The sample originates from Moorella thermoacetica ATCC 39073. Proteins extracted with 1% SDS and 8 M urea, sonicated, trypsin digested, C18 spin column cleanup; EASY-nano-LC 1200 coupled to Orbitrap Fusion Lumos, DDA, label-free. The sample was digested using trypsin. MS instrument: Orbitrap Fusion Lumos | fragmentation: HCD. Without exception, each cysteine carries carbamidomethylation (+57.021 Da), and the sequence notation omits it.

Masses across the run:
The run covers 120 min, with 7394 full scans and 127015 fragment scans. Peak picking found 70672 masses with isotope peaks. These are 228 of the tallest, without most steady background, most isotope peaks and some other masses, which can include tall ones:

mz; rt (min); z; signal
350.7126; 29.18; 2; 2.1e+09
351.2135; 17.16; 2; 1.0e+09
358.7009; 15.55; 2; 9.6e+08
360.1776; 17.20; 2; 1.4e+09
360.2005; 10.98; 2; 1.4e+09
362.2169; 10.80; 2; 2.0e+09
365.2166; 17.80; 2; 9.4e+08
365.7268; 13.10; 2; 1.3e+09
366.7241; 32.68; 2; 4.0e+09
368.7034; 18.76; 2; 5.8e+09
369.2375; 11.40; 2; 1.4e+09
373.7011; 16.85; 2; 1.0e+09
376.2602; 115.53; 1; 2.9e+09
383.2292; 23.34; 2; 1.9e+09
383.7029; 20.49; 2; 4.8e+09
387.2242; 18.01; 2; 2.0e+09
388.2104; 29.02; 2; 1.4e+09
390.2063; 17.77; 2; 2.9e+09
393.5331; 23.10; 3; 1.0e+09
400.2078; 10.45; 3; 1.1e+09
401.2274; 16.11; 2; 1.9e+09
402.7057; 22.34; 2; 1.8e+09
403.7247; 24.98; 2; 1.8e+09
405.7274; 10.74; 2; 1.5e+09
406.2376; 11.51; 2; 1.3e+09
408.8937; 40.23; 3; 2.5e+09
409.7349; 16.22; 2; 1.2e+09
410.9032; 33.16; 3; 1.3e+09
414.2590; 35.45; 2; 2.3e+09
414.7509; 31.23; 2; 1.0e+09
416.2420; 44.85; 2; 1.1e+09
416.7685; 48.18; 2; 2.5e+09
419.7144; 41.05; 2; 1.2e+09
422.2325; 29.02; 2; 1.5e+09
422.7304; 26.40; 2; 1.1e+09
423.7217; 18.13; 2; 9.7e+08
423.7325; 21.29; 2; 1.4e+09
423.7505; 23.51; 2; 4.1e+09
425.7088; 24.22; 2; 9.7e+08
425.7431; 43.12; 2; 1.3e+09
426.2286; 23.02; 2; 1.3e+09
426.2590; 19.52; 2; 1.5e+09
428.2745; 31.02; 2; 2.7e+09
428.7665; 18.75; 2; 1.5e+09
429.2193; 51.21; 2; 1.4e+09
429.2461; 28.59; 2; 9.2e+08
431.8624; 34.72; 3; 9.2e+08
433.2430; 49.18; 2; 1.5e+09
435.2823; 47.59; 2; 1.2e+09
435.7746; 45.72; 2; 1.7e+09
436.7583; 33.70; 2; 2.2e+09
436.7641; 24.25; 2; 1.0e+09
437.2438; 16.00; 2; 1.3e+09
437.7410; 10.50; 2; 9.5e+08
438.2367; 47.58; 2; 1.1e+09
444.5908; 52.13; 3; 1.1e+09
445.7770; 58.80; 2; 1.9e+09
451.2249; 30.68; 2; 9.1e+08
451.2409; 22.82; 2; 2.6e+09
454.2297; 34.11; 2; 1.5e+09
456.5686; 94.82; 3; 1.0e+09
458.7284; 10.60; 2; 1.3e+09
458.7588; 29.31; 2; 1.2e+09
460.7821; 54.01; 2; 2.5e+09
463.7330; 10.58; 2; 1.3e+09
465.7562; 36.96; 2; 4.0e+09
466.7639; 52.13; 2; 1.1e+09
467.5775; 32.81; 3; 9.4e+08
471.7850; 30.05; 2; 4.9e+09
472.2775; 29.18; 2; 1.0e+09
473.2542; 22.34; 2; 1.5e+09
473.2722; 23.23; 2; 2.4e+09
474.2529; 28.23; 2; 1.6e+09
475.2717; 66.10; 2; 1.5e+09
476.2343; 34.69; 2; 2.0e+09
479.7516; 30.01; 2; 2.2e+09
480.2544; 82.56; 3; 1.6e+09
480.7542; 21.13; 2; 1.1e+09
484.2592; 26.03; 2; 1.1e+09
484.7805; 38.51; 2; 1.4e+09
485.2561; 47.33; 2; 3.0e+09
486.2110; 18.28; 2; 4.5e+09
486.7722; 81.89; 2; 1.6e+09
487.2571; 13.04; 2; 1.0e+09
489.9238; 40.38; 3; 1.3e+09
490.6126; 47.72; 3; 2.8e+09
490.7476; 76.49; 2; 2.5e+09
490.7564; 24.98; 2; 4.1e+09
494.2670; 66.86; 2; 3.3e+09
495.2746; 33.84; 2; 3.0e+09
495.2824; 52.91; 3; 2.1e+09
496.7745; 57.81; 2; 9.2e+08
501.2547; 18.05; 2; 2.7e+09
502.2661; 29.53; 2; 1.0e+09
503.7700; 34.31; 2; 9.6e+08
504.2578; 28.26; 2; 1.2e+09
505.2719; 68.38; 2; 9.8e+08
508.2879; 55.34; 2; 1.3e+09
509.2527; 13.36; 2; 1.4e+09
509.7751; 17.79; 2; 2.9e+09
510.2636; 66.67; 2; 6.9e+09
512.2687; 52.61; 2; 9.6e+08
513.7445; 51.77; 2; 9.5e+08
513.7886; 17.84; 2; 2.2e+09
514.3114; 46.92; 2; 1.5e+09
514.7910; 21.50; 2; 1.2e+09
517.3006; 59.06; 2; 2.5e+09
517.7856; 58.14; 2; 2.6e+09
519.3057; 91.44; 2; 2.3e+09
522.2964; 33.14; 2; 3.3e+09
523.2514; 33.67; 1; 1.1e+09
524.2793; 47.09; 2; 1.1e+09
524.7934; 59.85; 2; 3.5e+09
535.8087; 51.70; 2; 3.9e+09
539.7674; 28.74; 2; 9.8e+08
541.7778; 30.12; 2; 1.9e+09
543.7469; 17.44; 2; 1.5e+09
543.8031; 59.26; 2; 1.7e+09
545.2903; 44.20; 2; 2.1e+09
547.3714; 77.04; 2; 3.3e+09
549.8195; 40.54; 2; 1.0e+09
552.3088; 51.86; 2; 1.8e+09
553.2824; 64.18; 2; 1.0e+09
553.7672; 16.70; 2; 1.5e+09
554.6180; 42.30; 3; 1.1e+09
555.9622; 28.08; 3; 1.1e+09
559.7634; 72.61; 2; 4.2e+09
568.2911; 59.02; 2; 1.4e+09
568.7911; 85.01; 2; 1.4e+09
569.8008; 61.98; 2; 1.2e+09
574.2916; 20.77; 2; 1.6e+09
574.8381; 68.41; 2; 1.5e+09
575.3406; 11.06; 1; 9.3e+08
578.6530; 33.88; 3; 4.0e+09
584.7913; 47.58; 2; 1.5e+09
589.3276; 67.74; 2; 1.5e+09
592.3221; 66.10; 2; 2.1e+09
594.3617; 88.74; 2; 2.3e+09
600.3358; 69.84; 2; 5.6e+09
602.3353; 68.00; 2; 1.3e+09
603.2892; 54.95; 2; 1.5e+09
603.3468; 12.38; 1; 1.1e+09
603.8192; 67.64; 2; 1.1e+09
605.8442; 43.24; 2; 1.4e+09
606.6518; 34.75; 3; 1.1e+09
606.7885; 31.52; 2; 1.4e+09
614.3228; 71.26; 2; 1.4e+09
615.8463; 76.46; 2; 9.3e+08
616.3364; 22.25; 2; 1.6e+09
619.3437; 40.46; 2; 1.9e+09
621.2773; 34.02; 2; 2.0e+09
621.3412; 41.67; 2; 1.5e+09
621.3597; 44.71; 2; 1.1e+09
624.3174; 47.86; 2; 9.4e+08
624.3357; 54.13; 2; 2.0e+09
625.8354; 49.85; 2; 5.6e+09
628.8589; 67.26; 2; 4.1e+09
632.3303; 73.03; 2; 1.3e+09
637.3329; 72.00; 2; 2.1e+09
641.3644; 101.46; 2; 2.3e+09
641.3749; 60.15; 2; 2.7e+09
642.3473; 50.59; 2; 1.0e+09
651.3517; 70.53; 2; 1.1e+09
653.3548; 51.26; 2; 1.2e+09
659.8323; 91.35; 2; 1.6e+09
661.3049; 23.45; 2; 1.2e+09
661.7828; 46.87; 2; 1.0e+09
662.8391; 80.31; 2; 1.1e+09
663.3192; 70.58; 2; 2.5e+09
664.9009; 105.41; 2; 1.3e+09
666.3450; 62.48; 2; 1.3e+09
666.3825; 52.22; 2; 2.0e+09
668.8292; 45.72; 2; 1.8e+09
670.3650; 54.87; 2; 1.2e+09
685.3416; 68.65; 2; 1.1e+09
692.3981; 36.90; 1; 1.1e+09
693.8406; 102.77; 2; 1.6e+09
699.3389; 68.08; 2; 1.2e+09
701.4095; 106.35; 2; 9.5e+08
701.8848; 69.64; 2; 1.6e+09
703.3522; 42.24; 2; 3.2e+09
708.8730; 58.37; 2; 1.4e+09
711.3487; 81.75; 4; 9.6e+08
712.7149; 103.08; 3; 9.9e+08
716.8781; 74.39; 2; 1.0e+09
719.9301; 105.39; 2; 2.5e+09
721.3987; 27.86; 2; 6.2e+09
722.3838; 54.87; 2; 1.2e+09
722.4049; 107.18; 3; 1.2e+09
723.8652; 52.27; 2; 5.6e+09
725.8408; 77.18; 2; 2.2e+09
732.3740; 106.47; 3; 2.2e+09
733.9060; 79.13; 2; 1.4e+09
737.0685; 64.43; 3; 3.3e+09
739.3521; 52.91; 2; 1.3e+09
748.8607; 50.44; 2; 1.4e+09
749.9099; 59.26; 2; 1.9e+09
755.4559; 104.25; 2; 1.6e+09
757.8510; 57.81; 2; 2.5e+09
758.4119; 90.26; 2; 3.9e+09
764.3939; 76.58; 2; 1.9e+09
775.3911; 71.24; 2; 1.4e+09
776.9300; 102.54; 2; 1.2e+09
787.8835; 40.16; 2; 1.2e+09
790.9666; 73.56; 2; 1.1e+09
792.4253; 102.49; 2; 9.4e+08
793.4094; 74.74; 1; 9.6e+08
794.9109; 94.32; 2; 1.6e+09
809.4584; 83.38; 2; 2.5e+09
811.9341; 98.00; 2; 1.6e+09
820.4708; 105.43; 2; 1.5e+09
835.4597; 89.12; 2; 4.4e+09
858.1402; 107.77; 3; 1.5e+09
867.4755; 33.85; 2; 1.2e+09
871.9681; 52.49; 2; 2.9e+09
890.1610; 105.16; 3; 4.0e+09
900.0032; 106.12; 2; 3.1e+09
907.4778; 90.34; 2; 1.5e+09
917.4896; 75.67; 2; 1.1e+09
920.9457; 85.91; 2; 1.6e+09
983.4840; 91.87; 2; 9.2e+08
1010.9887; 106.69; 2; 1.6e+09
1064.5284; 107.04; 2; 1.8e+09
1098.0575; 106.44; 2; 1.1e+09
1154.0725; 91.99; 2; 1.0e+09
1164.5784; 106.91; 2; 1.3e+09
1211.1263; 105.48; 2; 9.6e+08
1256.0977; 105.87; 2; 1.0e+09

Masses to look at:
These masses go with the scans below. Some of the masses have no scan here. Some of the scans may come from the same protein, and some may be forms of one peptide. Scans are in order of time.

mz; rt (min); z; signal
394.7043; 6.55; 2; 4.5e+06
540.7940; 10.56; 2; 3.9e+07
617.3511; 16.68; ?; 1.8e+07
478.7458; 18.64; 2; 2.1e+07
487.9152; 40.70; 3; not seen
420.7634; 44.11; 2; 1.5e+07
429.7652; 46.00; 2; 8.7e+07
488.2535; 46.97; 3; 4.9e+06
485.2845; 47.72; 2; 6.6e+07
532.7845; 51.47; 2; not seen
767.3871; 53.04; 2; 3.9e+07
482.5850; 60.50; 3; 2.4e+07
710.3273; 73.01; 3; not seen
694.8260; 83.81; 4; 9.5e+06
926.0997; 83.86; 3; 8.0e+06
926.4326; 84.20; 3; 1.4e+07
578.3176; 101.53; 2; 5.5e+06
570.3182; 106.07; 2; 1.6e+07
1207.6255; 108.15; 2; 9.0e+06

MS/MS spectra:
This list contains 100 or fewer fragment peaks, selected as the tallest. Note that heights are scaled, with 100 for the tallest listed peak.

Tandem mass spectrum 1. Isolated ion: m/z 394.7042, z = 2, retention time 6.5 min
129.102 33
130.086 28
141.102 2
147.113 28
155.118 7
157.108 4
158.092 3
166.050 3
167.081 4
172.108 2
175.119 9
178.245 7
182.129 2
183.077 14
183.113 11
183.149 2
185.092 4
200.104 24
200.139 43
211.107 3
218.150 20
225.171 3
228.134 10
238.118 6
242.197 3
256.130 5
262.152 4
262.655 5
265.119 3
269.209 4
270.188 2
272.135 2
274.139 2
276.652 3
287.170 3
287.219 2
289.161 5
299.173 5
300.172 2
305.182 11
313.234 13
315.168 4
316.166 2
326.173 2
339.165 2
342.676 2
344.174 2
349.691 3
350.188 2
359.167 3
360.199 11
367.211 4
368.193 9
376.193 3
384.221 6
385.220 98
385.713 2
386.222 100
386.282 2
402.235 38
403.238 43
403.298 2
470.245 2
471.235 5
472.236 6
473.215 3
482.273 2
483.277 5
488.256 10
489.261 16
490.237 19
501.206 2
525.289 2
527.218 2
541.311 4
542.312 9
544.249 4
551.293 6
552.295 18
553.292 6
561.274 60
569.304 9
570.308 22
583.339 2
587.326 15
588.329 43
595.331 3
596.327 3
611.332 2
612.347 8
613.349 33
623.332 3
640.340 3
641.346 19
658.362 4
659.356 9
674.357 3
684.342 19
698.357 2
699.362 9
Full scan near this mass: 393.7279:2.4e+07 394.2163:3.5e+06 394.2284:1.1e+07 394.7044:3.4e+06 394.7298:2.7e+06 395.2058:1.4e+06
Peptide matches:
- NLANNSR (prob. 0.99)
Labelled peaks: 157.108 (y1-18), 158.092 (y1-17), 175.119 (y1), 200.139 (a2), 211.107 (b2-17), 228.134 (b2), 262.152 (y2), 272.135 (y5-18^2), 299.173 (b3), 359.167 (y3-17), 376.193 (y3), 473.215 (y4-17), 490.237 (y4), 544.249 (y5-17), 561.274 (y5), 674.357 (y6)
Further peaks fit a co-eluting peptide: RIDPSAK (2+, m/z 393.73): 147.113 (y1), 218.150 (y2), 305.182 (y3), 385.220 (b3), 402.235 (y4), 482.273 (b4), 569.304 (b5), 640.340 (b6)

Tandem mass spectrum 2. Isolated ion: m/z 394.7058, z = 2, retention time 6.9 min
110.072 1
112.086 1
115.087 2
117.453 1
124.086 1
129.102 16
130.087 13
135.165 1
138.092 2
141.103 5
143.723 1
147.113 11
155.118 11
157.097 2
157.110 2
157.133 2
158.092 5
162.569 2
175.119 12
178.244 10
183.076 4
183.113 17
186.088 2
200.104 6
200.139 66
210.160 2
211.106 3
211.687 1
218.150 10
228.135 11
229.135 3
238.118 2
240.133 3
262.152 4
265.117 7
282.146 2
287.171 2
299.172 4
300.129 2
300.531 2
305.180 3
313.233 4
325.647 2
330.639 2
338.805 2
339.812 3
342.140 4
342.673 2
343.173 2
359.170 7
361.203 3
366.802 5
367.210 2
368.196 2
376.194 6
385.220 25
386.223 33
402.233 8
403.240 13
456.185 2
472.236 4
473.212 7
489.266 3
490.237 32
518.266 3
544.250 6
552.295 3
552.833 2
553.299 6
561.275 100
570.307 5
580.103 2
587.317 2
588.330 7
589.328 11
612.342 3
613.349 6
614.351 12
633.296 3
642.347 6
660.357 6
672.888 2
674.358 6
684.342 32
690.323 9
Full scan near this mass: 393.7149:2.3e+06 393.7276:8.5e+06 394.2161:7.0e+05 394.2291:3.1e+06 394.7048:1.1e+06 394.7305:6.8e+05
The same precursor as scan 1 and at about the same time. The peaks in common include that scan's b2, b3, y1, y2, y3, y4, y5 and y6.
Peptide matches:
- NLANNSR (prob. 0.99)
Labelled peaks: 112.086 (immonium R-17), 157.110 (y1-18), 158.092 (y1-17), 175.119 (y1), 186.088 (internal AN), 200.139 (a2), 211.106 (b2-17), 228.135 (b2), 262.152 (y2), 282.146 (b3-17), 299.172 (b3), 300.129 (internal ANN), 359.170 (y3-17), 376.194 (y3), 473.212 (y4-17), 490.237 (y4), 544.250 (y5-17), 561.275 (y5), 674.358 (y6)

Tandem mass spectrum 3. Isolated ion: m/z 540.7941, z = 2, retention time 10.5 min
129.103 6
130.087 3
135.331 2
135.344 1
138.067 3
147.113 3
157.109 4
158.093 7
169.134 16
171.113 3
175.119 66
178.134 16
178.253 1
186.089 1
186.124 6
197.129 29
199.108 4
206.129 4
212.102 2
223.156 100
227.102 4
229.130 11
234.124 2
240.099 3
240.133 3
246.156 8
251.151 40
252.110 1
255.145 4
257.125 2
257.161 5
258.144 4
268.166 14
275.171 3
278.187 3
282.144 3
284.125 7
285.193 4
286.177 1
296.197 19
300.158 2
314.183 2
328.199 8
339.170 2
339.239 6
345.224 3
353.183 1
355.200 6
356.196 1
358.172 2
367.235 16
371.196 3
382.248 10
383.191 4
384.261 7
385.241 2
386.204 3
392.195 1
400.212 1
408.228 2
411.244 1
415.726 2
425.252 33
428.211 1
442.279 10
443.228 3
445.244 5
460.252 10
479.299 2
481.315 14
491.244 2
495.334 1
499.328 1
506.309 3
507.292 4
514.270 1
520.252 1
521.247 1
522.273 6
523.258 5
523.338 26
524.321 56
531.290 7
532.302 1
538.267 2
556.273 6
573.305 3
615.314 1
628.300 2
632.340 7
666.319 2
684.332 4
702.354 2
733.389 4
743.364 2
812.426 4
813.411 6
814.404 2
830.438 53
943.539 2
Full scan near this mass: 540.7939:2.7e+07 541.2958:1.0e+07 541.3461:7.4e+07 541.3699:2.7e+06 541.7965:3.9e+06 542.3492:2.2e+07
Peptide matches:
- HIPTTAGQQK (prob. 0.99)
Labelled peaks: 129.103 (y1-18), 130.087 (y1-17), 147.113 (y1), 223.156 (a2), 251.151 (b2), 257.125 (internal AGQ), 257.161 (y2-18), 258.144 (y2-17), 275.171 (y2), 282.144 (internal PTT-18), 300.158 (internal PTT), 358.172 (internal TAGQ), 371.196 (internal PTTA), 386.204 (y3-17), 415.726 (y8^2), 443.228 (y4-17), 460.252 (y4), 514.270 (y5-17), 531.290 (y5), 556.273 (internal PTTAGQ), 615.314 (y6-17), 632.340 (y6), 733.389 (y7), 812.426 (y8-18), 813.411 (y8-17), 830.438 (y8)

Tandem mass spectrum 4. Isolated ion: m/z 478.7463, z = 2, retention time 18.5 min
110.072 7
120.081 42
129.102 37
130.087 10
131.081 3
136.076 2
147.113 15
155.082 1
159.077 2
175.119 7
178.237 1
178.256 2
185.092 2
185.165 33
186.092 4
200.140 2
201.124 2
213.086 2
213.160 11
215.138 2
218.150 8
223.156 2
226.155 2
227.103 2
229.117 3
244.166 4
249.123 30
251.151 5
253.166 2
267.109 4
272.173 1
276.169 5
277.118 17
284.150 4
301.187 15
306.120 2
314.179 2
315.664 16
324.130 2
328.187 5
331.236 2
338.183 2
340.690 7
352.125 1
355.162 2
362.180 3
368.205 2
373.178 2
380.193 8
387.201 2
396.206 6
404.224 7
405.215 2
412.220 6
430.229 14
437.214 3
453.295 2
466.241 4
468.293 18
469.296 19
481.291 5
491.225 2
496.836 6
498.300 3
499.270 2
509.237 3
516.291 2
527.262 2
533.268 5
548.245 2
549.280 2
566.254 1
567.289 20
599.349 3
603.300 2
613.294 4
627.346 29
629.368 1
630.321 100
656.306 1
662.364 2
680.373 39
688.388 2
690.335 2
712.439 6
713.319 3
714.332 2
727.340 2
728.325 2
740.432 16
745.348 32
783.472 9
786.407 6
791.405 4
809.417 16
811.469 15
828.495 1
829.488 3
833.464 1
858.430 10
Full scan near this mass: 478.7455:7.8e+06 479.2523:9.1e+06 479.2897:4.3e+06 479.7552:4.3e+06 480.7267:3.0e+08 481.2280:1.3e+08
Peptide matches:
- FELHEGPK (prob. 0.99)
Labelled peaks: 110.072 (immonium H), 120.081 (immonium F), 129.102 (y1-18), 130.087 (y1-17), 147.113 (y1), 226.155 (y2-18), 244.166 (y2), 249.123 (a2), 277.118 (b2), 284.150 (y5^2), 301.187 (y3), 306.120 (internal HEG-18), 324.130 (internal HEG), 340.690 (y6^2), 362.180 (internal ELH-18), 380.193 (internal ELH), 396.206 (y7-18^2), 405.215 (y7^2), 412.220 (y4-18), 430.229 (y4), 437.214 (internal LHEG), 499.270 (a4), 509.237 (internal ELHE), 527.262 (b4), 549.280 (y5-18), 567.289 (y5), 656.306 (b5), 662.364 (y6-18), 680.373 (y6), 713.319 (b6), 791.405 (y7-18), 809.417 (y7)
Further peaks fit a co-eluting peptide: VLDPEQTR (2+, m/z 479.25): 175.119 (y1), 213.160 (b2), 276.169 (y2), 328.187 (b3), 404.224 (y3), 533.268 (y4), 630.321 (y5), 745.348 (y6), 858.430 (y7)

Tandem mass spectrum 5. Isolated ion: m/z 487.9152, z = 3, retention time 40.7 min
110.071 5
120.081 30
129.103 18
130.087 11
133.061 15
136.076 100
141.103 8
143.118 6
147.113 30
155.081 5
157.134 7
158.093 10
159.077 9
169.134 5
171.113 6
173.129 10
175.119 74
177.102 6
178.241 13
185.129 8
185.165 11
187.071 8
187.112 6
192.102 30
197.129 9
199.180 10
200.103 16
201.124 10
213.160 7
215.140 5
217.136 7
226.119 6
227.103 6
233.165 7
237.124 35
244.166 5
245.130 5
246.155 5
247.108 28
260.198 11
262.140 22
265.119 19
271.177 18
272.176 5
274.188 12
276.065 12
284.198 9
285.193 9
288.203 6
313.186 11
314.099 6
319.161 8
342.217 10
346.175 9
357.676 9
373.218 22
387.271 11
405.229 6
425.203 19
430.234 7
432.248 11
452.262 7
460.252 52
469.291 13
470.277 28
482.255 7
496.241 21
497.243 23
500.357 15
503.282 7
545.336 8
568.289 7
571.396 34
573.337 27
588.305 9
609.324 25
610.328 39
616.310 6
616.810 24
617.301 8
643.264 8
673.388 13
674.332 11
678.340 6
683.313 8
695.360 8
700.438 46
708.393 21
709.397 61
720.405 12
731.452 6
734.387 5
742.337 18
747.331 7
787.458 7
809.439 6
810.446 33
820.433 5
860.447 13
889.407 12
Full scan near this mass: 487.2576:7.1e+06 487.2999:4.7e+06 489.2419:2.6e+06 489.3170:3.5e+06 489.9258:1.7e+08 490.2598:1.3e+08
Peptide matches:
- LMHM[Oxidation]GGVFLSPTR (prob. 0.80)
- LM[Oxidation]HMGGVFLSPTR (prob. 0.20)
Positional isomers that this scan does not fully resolve.
Labelled peaks under the best match: 110.071 (immonium H), 120.081 (immonium F), 158.093 (y1-17), 175.119 (y1), 187.112 (y3^2), 217.136 (a2), 245.130 (b2), 265.119 (b4^2), 373.218 (y3), 430.234 (y8-17^2), 460.252 (y4), 573.337 (y5), 643.264 (b6), 678.340 (b7-64), 720.405 (y6), 742.337 (b7), 889.407 (b8)
Further peaks fit a co-eluting peptide: YTVLAYDK (2+, m/z 486.76): 147.113 (y1), 262.140 (y2), 425.203 (y3), 496.241 (y4), 609.324 (y5), 708.393 (y6), 809.439 (y7)

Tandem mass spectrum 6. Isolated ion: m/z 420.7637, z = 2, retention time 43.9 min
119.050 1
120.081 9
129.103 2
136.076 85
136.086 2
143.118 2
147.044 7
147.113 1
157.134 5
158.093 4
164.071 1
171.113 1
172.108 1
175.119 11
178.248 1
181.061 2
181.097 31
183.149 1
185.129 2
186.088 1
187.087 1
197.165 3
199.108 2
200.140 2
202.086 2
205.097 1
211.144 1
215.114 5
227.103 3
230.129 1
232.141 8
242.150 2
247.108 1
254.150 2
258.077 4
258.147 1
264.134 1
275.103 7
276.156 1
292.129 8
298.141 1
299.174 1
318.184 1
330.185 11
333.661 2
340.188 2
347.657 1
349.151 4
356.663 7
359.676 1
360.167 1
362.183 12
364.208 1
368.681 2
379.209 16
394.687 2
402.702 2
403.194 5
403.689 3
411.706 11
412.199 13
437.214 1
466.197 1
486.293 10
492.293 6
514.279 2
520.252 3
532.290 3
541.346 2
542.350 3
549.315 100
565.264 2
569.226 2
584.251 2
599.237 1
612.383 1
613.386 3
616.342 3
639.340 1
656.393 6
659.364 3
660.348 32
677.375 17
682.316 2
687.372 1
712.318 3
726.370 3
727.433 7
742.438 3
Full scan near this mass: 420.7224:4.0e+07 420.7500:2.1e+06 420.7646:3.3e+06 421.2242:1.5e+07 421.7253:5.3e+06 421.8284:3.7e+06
Peptide matches:
- LAGLPLEK (prob. 0.90)
Labelled peaks: 129.103 (y1-18), 147.113 (y1), 157.134 (a2), 185.129 (b2), 242.150 (b3), 258.147 (y2-18), 276.156 (y2), 486.293 (y4), 656.393 (y6), 727.433 (y7)
Further peaks fit a co-eluting peptide: YQGIFGR (2+, m/z 420.72): 175.119 (y1), 232.141 (y2), 292.129 (b2), 349.151 (b3), 379.209 (y3), 492.293 (y4), 549.315 (y5), 677.375 (y6)

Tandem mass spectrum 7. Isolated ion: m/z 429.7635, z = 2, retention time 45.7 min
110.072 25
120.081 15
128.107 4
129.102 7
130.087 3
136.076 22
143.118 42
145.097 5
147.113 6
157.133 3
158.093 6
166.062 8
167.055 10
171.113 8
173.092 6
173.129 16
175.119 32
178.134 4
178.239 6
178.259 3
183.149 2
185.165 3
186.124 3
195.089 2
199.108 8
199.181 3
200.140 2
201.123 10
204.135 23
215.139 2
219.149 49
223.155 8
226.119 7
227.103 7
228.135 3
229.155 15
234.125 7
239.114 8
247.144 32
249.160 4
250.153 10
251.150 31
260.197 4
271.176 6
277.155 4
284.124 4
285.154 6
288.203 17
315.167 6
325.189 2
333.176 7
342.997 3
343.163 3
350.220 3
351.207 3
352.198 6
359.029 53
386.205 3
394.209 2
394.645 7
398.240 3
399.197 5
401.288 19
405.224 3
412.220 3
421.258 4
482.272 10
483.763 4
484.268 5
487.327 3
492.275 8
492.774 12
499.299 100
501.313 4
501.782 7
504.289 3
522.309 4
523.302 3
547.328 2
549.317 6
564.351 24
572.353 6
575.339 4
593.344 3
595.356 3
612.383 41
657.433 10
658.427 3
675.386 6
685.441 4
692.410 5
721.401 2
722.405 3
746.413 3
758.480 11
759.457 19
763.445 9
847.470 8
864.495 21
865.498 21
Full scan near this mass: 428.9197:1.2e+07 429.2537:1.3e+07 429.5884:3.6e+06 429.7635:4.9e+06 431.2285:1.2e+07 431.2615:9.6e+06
Peptide matches:
- VFIPQVR (prob. 0.95)
Labelled peaks: 120.081 (immonium F), 158.093 (y1-17), 175.119 (y1), 219.149 (a2), 247.144 (b2), 250.153 (y4^2), 325.189 (internal PQV), 482.272 (y4-17), 499.299 (y4), 595.356 (y5-17), 612.383 (y5), 759.457 (y6)

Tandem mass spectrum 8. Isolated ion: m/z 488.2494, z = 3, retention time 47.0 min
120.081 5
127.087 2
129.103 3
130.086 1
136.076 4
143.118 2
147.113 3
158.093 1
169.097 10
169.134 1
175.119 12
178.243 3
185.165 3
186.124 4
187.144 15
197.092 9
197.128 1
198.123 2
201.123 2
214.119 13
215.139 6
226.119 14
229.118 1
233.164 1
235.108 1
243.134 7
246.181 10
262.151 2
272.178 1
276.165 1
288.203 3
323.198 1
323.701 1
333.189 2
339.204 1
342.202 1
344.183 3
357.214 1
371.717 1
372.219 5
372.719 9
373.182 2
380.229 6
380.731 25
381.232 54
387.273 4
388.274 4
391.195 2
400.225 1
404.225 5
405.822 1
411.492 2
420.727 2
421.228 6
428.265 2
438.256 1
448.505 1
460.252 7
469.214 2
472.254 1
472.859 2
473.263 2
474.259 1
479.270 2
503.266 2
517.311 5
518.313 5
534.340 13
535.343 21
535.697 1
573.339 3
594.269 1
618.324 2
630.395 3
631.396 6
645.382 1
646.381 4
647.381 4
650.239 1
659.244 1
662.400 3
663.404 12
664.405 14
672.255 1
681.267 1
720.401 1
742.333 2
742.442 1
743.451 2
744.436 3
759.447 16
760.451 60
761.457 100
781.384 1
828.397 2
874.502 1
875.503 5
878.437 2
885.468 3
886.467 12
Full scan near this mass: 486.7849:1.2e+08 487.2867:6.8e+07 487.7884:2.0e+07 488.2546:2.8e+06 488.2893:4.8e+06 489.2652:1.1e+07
Peptide matches: no confident match

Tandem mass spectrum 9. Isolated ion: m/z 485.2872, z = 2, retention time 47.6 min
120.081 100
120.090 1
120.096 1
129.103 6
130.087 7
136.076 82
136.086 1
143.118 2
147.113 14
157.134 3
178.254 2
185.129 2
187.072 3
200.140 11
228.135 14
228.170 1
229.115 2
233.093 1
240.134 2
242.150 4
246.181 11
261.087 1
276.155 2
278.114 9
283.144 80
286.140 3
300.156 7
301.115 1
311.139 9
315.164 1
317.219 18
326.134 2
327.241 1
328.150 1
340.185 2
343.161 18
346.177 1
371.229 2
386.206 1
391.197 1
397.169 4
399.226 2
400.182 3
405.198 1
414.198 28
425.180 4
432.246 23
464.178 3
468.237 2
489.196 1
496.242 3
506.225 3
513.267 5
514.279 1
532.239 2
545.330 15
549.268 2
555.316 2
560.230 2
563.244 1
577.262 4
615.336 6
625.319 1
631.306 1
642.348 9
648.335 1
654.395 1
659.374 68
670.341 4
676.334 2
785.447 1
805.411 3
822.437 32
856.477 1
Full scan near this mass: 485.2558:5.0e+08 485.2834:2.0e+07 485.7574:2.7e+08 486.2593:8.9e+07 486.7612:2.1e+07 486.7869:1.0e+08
Relative to scan 6, this peptide measures about 129.05 Da heavier. The peaks in common include that scan's b2 and b3. Moved by the same mass: scan 6's y1 to 276.155 (y2 here), y2 to 405.198 (y3 here), y4 to 615.336 (y5 here), y6 to 785.447 (y7 here), y7 to 856.477 (y8 here).
Peptide matches:
- LAGLPLEKE (prob. 0.90)
Labelled peaks: 157.134 (a2), 185.129 (b2), 242.150 (b3), 276.155 (y2), 405.198 (y3), 615.336 (y5), 785.447 (y7), 856.477 (y8)
Further peaks fit a co-eluting peptide: FYNIDAVK (2+, m/z 485.25): 147.113 (y1), 246.181 (y2), 311.139 (b2), 317.219 (y3), 425.180 (b3), 432.246 (y4), 545.330 (y5), 659.374 (y6), 822.437 (y7)

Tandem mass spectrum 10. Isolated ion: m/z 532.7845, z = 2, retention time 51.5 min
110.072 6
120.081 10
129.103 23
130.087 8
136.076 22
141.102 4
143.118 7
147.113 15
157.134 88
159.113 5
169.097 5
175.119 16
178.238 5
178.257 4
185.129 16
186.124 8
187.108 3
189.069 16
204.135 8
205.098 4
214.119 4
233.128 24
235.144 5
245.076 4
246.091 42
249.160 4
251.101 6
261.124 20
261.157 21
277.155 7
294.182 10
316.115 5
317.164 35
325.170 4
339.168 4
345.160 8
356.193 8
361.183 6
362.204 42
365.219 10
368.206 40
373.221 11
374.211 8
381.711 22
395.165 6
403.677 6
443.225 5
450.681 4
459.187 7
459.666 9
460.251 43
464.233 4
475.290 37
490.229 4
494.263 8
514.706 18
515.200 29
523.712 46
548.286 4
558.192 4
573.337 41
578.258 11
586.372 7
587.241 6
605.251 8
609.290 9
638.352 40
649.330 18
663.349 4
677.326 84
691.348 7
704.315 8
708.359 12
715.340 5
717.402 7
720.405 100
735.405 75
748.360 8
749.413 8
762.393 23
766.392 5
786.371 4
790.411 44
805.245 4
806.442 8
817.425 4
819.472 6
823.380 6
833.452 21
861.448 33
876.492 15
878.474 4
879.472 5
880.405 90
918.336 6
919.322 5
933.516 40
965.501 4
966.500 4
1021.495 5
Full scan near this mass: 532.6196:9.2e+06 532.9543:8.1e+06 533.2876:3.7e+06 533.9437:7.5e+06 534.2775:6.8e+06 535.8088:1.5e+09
Peptide matches:
- MGGVFLSPTR (prob. 0.99)
Labelled peaks: 120.081 (immonium F), 175.119 (y1), 189.069 (b2), 214.119 (internal GGV), 246.091 (b3), 317.164 (a4), 345.160 (b4), 356.193 (y3-17), 373.221 (y3), 443.225 (y4-17), 460.251 (y4), 573.337 (y5), 720.405 (y6), 819.472 (y7), 876.492 (y8), 933.516 (y9)

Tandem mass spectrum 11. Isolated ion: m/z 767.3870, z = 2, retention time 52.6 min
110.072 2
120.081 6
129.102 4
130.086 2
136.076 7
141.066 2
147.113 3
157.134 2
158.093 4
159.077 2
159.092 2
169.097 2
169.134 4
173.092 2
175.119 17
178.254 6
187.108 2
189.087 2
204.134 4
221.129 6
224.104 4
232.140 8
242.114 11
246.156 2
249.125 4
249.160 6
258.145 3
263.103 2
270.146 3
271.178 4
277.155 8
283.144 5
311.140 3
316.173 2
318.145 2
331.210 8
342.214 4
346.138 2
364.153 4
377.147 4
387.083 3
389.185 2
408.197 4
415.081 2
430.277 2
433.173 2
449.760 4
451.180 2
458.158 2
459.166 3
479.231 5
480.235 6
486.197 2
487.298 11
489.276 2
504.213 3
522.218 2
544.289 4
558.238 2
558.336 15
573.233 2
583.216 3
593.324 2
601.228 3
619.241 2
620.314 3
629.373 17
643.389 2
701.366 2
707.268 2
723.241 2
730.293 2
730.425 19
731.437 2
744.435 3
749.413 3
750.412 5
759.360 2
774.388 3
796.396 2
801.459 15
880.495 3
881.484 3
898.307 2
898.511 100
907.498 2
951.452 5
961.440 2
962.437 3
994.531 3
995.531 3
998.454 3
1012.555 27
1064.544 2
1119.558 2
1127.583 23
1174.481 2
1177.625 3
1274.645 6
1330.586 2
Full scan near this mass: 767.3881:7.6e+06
Peptide matches:
- ASTFDNPATAAGVVGR (prob. 0.99)
Labelled peaks: 120.081 (immonium F), 141.066 (b2-18), 158.093 (y1-17), 159.077 (b2), 169.097 (internal PA), 173.092 (internal AT), 175.119 (y1), 189.087 (internal ST), 221.129 (internal TF-28), 232.140 (y2), 242.114 (b3-18), 249.125 (internal TF), 263.103 (internal FD), 270.146 (internal PAT), 331.210 (y3), 346.138 (internal TFD-18), 364.153 (internal TFD), 377.147 (internal FDN), 389.185 (b4-18), 430.277 (y4), 449.760 (y10^2), 451.180 (internal STFD), 487.298 (y5), 504.213 (b5-18), 522.218 (b5), 558.336 (y6), 619.241 (b6-17), 629.373 (y7), 730.425 (y8), 801.459 (y9), 880.495 (y10-18), 881.484 (y10-17), 898.511 (y10), 995.531 (y11-17), 1012.555 (y11), 1127.583 (y12), 1274.645 (y13)

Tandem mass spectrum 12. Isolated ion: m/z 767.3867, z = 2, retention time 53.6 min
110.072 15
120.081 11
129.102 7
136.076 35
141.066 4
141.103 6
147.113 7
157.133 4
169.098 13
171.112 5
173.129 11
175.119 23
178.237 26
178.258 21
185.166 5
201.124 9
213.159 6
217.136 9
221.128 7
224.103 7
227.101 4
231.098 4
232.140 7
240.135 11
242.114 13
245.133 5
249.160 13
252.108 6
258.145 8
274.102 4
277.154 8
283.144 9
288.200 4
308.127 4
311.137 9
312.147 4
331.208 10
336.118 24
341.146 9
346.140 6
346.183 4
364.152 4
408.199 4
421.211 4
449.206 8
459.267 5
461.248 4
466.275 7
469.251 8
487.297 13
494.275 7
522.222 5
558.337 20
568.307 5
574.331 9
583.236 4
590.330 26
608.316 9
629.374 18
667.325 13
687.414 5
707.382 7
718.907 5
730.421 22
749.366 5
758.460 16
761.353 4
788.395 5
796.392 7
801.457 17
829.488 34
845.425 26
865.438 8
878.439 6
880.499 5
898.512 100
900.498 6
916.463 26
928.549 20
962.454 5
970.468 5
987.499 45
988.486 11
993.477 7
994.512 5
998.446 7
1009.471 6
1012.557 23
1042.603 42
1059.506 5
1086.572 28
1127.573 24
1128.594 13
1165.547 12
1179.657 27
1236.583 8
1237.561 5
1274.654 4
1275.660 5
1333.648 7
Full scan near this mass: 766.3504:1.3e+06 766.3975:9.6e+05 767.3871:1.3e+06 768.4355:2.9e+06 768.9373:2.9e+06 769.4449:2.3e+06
The same precursor as scan 11. Shared peaks include that scan's y6, y7, y8, y9, y10, y11, y12 and y13.
Peptide matches:
- ASTFDNPATAAGVVGR (prob. 0.99)
Labelled peaks: 120.081 (immonium F), 141.066 (b2-18), 175.119 (y1), 232.140 (y2), 242.114 (b3-18), 331.208 (y3), 346.140 (internal TFD-18), 364.152 (internal TFD), 487.297 (y5), 522.222 (b5), 558.337 (y6), 629.374 (y7), 730.421 (y8), 801.457 (y9), 880.499 (y10-18), 898.512 (y10), 1012.557 (y11), 1127.573 (y12), 1274.654 (y13), 1275.660 (y13 M+1)
Further peaks fit a co-eluting peptide: DGYIVAAGNNVAGSAR (2+, m/z 767.88): 336.118 (b3), 449.206 (b4), 461.248 (y5), 788.395 (y8), 845.425 (y9), 916.463 (y10), 987.499 (y11), 1086.572 (y12)

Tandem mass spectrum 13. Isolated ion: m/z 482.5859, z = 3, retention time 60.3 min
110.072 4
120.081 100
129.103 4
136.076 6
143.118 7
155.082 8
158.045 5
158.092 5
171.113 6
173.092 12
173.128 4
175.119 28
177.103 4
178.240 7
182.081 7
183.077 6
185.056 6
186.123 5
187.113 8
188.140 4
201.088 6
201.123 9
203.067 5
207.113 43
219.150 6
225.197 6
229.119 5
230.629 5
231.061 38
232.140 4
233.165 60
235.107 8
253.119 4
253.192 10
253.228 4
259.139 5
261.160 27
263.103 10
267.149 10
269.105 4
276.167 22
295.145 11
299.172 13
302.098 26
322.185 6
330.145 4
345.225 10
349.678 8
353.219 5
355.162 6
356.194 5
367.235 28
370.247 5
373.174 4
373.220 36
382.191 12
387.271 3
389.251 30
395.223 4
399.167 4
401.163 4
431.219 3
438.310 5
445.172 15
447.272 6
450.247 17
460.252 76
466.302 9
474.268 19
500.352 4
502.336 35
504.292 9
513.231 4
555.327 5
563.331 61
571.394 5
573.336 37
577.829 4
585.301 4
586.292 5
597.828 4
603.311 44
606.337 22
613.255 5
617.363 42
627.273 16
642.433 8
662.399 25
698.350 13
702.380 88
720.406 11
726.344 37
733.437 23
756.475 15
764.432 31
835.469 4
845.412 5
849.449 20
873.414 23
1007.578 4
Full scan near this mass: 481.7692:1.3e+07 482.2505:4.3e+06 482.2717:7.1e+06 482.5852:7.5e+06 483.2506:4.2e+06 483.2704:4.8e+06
Compared with scan 10, this peptide measures about 381.18 Da heavier. Recurring here: that scan's y1, y3, y4, y5 and y6. Moved by the same mass: that scan's b3 to 627.273 (b6 here), b4 to 726.344 (b7 here).
Peptide matches:
- LMHMGGVFLSPTR (prob. 0.99)
Labelled peaks: 110.072 (immonium H), 120.081 (immonium F), 158.092 (y1-17), 175.119 (y1), 187.113 (y3^2), 230.629 (y4^2), 259.139 (y2-17), 276.167 (y2), 356.194 (y3-17), 373.220 (y3), 382.191 (b3), 460.252 (y4), 513.231 (b4), 555.327 (y5-18), 573.336 (y5), 627.273 (b6), 698.350 (a7), 720.406 (y6), 726.344 (b7), 845.412 (a8), 873.414 (b8)
Further peaks fit a co-eluting peptide: LFVEELGR (2+, m/z 481.77): 232.140 (y2), 261.160 (b2), 345.225 (y3), 474.268 (y4), 603.311 (y5), 702.380 (y6), 849.449 (y7)

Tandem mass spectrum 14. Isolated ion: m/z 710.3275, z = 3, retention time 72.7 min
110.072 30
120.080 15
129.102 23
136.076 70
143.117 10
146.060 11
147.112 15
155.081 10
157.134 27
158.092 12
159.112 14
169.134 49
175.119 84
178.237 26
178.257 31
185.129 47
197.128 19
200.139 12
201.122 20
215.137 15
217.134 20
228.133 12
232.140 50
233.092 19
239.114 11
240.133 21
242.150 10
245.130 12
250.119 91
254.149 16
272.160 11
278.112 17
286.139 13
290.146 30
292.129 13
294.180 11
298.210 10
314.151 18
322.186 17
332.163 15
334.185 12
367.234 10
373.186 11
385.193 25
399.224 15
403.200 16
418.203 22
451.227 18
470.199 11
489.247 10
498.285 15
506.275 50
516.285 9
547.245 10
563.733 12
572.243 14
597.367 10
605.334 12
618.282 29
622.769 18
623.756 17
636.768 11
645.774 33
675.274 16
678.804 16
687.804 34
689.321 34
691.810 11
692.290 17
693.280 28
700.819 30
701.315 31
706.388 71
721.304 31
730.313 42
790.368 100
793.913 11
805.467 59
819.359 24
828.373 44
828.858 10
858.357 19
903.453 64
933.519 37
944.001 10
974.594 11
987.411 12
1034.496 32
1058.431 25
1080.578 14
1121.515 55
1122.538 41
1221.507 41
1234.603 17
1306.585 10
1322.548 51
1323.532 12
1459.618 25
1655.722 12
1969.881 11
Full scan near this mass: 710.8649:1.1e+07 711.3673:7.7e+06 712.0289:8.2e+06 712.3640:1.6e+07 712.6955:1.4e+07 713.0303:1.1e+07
Peptide matches:
- NYPVPVHTYAEYEDEFR (prob. 0.99)
Labelled peaks: 110.072 (immonium H), 120.080 (immonium F), 136.076 (immonium Y), 158.092 (y1-17), 175.119 (y1), 250.119 (a2), 278.112 (b2), 294.180 (internal PVP), 322.186 (y2), 334.185 (internal PVH), 451.227 (y3), 721.304 (y11-18^2), 730.313 (y11^2), 819.359 (y13-18^2), 828.373 (y13^2), 858.357 (y6), 987.411 (y7), 1058.431 (y8), 1221.507 (y9), 1322.548 (y10), 1459.618 (y11), 1655.722 (y13)

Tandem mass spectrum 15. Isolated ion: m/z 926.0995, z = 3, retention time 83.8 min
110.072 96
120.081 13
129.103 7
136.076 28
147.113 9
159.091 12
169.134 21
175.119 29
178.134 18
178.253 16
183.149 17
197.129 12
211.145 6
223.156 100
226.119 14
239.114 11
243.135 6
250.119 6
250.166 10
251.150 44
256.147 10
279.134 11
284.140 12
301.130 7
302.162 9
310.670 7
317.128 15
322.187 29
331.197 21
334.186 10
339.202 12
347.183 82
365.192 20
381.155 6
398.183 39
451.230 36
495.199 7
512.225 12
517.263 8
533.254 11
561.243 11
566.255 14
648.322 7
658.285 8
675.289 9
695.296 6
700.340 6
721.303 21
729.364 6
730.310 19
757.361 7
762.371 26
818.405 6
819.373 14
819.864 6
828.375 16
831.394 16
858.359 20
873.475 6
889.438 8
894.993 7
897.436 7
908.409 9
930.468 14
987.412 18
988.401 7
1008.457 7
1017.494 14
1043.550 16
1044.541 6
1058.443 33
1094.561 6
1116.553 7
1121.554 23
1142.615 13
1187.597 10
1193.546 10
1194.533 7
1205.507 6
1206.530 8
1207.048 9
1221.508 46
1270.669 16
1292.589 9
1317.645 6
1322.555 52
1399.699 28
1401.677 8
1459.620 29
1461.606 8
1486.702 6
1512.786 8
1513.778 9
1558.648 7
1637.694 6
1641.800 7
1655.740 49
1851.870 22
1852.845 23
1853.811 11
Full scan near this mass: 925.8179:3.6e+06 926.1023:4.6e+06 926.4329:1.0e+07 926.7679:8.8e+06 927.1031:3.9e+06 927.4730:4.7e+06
Relative to scan 14, the neutral mass is about 647.32 Da heavier. Shared peaks include that scan's y7, y8, y9, y10, y11, y11^2, y13 and y13^2.
Peptide matches:
- HINPWNYPVPVHTYAEYEDEFR (prob. 0.99)
Labelled peaks: 110.072 (immonium H), 120.081 (immonium F), 136.076 (immonium Y), 159.091 (immonium W), 169.134 (internal PV-28), 175.119 (y1), 197.129 (internal PV), 223.156 (a2), 226.119 (y3^2), 239.114 (internal HT), 251.150 (b2), 256.147 (internal PW-28), 284.140 (internal PW), 301.130 (internal WN), 322.187 (y2), 334.186 (internal PVH), 347.183 (b3-18), 365.192 (b3), 398.183 (internal NPW), 451.230 (y3), 512.225 (internal NPWN), 561.243 (internal PWNY), 566.255 (y4), 648.322 (b5), 695.296 (y5), 721.303 (y11-18^2), 730.310 (y11^2), 762.371 (b6), 819.373 (y13-18^2), 819.864 (y13-17^2), 828.375 (y13^2), 858.359 (y6), 908.409 (b7-17), 987.412 (y7), 1058.443 (y8), 1121.554 (b9), 1206.530 (y19^2), 1221.508 (y9), 1292.589 (b21-18^2), 1322.555 (y10), 1459.620 (y11), 1655.740 (y13), 1851.870 (y15)

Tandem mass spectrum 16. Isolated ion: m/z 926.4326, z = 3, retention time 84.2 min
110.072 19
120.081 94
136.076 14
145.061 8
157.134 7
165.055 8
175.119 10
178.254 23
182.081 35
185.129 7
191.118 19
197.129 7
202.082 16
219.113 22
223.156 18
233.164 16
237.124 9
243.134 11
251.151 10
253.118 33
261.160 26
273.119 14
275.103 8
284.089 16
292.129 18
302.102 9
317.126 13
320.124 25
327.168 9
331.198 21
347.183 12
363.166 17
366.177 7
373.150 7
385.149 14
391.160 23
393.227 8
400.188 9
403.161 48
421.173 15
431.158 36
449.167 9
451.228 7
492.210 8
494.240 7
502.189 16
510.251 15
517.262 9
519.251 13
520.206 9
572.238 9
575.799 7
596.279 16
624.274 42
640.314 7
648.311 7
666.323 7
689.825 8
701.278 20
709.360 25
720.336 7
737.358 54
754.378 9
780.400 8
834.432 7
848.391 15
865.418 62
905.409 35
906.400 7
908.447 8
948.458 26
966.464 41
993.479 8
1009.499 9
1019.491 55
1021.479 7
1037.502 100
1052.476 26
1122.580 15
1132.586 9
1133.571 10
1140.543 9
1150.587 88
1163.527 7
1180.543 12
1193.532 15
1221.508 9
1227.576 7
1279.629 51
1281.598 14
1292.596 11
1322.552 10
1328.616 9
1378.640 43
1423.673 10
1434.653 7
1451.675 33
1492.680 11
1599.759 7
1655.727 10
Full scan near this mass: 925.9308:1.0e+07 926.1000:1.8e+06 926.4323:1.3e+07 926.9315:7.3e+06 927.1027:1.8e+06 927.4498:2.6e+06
Peptide matches: unknown

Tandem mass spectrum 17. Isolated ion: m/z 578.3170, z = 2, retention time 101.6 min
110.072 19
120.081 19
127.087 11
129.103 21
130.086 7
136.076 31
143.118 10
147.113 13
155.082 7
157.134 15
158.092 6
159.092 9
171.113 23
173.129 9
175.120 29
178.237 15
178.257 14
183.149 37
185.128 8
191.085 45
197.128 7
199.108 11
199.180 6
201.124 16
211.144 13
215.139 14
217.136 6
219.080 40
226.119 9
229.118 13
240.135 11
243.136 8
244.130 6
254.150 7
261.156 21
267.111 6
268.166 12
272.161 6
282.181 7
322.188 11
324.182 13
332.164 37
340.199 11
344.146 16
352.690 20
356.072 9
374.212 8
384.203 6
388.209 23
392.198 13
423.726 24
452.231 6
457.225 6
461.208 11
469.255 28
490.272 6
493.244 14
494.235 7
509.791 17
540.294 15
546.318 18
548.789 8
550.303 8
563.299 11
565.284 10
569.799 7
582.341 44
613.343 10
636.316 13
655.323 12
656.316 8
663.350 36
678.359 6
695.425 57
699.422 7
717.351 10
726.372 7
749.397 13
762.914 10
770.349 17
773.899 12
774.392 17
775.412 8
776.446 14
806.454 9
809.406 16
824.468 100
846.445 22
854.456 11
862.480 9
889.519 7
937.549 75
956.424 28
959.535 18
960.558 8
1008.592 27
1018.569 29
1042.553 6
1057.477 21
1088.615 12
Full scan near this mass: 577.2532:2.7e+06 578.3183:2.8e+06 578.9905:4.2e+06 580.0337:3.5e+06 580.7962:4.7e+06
Peptide matches:
- M[Oxidation]ALEILFFR (prob. 0.99)
Labelled peaks: 120.081 (immonium F), 155.082 (b2-64), 158.092 (y1-17), 175.120 (y1), 191.085 (a2), 219.080 (b2), 268.166 (b3-64), 322.188 (y2), 332.164 (b3), 452.231 (y3-17), 461.208 (b4), 469.255 (y3), 546.318 (precursor-64^2), 569.799 (precursor-17^2), 582.341 (y4), 695.425 (y5), 806.454 (y6-18), 824.468 (y6), 937.549 (y7), 1008.592 (y8)

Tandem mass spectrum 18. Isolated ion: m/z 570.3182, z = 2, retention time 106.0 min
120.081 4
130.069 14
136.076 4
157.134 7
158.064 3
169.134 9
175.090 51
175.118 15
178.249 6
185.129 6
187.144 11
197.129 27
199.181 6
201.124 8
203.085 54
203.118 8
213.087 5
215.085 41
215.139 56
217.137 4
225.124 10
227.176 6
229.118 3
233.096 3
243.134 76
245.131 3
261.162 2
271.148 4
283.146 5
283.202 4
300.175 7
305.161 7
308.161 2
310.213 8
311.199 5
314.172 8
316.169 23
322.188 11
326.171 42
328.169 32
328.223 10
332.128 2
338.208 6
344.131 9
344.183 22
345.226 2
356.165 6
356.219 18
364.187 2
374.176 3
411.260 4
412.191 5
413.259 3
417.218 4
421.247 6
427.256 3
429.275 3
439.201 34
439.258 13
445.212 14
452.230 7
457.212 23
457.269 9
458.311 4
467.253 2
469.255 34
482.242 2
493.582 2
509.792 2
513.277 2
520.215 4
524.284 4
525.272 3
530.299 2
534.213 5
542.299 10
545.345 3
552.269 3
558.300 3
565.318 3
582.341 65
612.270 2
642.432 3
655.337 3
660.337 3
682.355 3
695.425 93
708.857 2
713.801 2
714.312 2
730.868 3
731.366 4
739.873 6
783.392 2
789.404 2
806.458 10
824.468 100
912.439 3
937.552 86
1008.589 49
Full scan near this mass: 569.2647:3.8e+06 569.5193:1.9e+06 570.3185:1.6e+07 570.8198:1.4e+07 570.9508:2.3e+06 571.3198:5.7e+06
Relative to scan 17, this peptide measures about 16.00 Da lighter. The peaks in common include that scan's y1, y2, y3, y4, y5, y6, y7 and y8. Shifted by that mass: scan 17's b2 to 203.085, b3 to 316.169, b4 to 445.212.
Peptide matches:
- MALEILFFR (prob. 0.99)
Labelled peaks: 120.081 (immonium F), 157.134 (internal AL-28), 175.090 (a2), 175.118 (y1), 185.129 (internal AL), 199.181 (internal IL-28), 203.085 (b2), 215.139 (internal LE-28), 225.124 (internal LE-18), 227.176 (internal IL), 243.134 (internal LE), 261.162 (internal LF), 305.161 (y2-17), 314.172 (internal ALE), 316.169 (b3), 322.188 (y2), 338.208 (internal LEI-18), 356.219 (internal LEI), 417.218 (a4), 427.256 (internal ALEI), 445.212 (b4), 452.230 (y3-17), 469.255 (y3), 530.299 (a5), 558.300 (b5), 565.318 (y4-17), 582.341 (y4), 695.425 (y5), 806.458 (y6-18), 824.468 (y6), 937.552 (y7), 1008.589 (y8)

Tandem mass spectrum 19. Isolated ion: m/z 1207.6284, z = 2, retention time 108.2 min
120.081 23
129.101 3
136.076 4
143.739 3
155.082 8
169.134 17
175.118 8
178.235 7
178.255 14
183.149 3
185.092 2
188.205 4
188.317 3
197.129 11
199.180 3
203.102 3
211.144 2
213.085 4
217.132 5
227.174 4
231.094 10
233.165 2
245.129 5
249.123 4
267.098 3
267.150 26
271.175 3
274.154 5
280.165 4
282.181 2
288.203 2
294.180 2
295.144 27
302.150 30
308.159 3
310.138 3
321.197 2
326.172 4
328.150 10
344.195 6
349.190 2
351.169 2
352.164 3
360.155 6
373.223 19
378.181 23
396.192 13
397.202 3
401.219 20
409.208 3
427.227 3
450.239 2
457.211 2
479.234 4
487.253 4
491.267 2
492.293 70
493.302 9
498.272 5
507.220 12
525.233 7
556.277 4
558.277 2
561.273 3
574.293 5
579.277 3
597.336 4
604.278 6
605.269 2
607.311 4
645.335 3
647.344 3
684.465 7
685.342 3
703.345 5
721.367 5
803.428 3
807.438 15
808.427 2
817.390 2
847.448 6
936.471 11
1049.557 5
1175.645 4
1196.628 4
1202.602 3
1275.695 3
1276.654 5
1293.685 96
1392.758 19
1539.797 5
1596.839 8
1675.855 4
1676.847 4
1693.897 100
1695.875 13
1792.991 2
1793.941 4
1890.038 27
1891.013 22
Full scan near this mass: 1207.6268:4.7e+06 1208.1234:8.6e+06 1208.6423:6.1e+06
Peptide matches:
- FFTEPVPGFVPFLESLDGFLR (prob. 0.99)
Labelled peaks: 120.081 (immonium F), 155.082 (internal PG), 169.134 (internal PV-28), 175.118 (y1), 197.129 (internal PV), 217.132 (internal PF-28), 245.129 (internal PF), 249.123 (internal FT), 267.150 (a2), 271.175 (y2-17), 288.203 (y2), 294.180 (internal PVP), 295.144 (b2), 302.150 (internal PGF), 308.159 (internal EPV-18), 310.138 (internal TEP-18), 326.172 (internal EPV), 328.150 (internal TEP), 344.195 (internal FVP), 378.181 (b3-18), 396.192 (b3), 401.219 (internal VPGF), 487.253 (internal PFLE), 491.267 (internal FVPF), 492.293 (y4), 498.272 (internal PVPGF), 507.220 (b4-18), 525.233 (b4), 597.336 (internal PVPGFV), 604.278 (b5-18), 607.311 (y5), 645.335 (internal PGFVPF), 647.344 (y11^2), 703.345 (b6-18), 721.367 (b6), 807.438 (y7), 847.448 (y15^2), 936.471 (y8), 1049.557 (y9), 1196.628 (y10), 1276.654 (y11-17), 1293.685 (y11), 1392.758 (y12), 1539.797 (y13), 1596.839 (y14), 1675.855 (y15-18), 1676.847 (b15-18), 1693.897 (y15), 1890.038 (y17)

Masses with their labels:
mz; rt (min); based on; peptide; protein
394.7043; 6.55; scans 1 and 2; NLANNSR; Putative sulfite reductase-associated electron transfer protein DsrM (Q2RI31)
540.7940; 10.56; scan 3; HIPTTAGQQK; Putative sulfite reductase-associated electron transfer protein DsrM (Q2RI31)
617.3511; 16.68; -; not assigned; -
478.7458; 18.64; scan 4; FELHEGPK; Putative sulfite reductase-associated electron transfer protein DsrM (Q2RI31)
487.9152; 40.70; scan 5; LMHM[Oxidation]GGVFLSPTR (site uncertain); Putative sulfite reductase-associated electron transfer protein DsrM (Q2RI31)
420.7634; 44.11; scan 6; LAGLPLEK; Putative sulfite reductase-associated electron transfer protein DsrM (Q2RI31)
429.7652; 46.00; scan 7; VFIPQVR; Putative sulfite reductase-associated electron transfer protein DsrM (Q2RI31)
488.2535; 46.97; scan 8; not assigned; -
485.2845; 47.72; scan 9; LAGLPLEKE; Putative sulfite reductase-associated electron transfer protein DsrM (Q2RI31)
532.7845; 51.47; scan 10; MGGVFLSPTR; Putative sulfite reductase-associated electron transfer protein DsrM (Q2RI31)
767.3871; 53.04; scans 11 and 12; ASTFDNPATAAGVVGR; Putative sulfite reductase-associated electron transfer protein DsrM (Q2RI31)
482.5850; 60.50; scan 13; LMHMGGVFLSPTR; Putative sulfite reductase-associated electron transfer protein DsrM (Q2RI31)
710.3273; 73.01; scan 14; NYPVPVHTYAEYEDEFR; Putative sulfite reductase-associated electron transfer protein DsrM (Q2RI31)
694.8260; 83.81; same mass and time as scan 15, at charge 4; HINPWNYPVPVHTYAEYEDEFR; Putative sulfite reductase-associated electron transfer protein DsrM (Q2RI31)
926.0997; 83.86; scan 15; HINPWNYPVPVHTYAEYEDEFR; Putative sulfite reductase-associated electron transfer protein DsrM (Q2RI31)
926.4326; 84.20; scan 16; not assigned; -
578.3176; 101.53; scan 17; M[Oxidation]ALEILFFR; Putative sulfite reductase-associated electron transfer protein DsrM (Q2RI31)
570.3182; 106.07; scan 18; MALEILFFR; Putative sulfite reductase-associated electron transfer protein DsrM (Q2RI31)
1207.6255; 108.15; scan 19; FFTEPVPGFVPFLESLDGFLR; Putative sulfite reductase-associated electron transfer protein DsrM (Q2RI31)

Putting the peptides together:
- Scans 1, 2, 3, 4, 5, 6, 7, 9, 10, 11, 12, 13, 14, 15, 17, 18 and 19: 13 peptides of Putative sulfite reductase-associated electron transfer protein DsrM (Moth_1602, Q2RI31). These scans cover residues 61-70, 77-101, 109-116, 146-166, 191-197, 273-292, 296-317 and 322-330 of its 330 residues.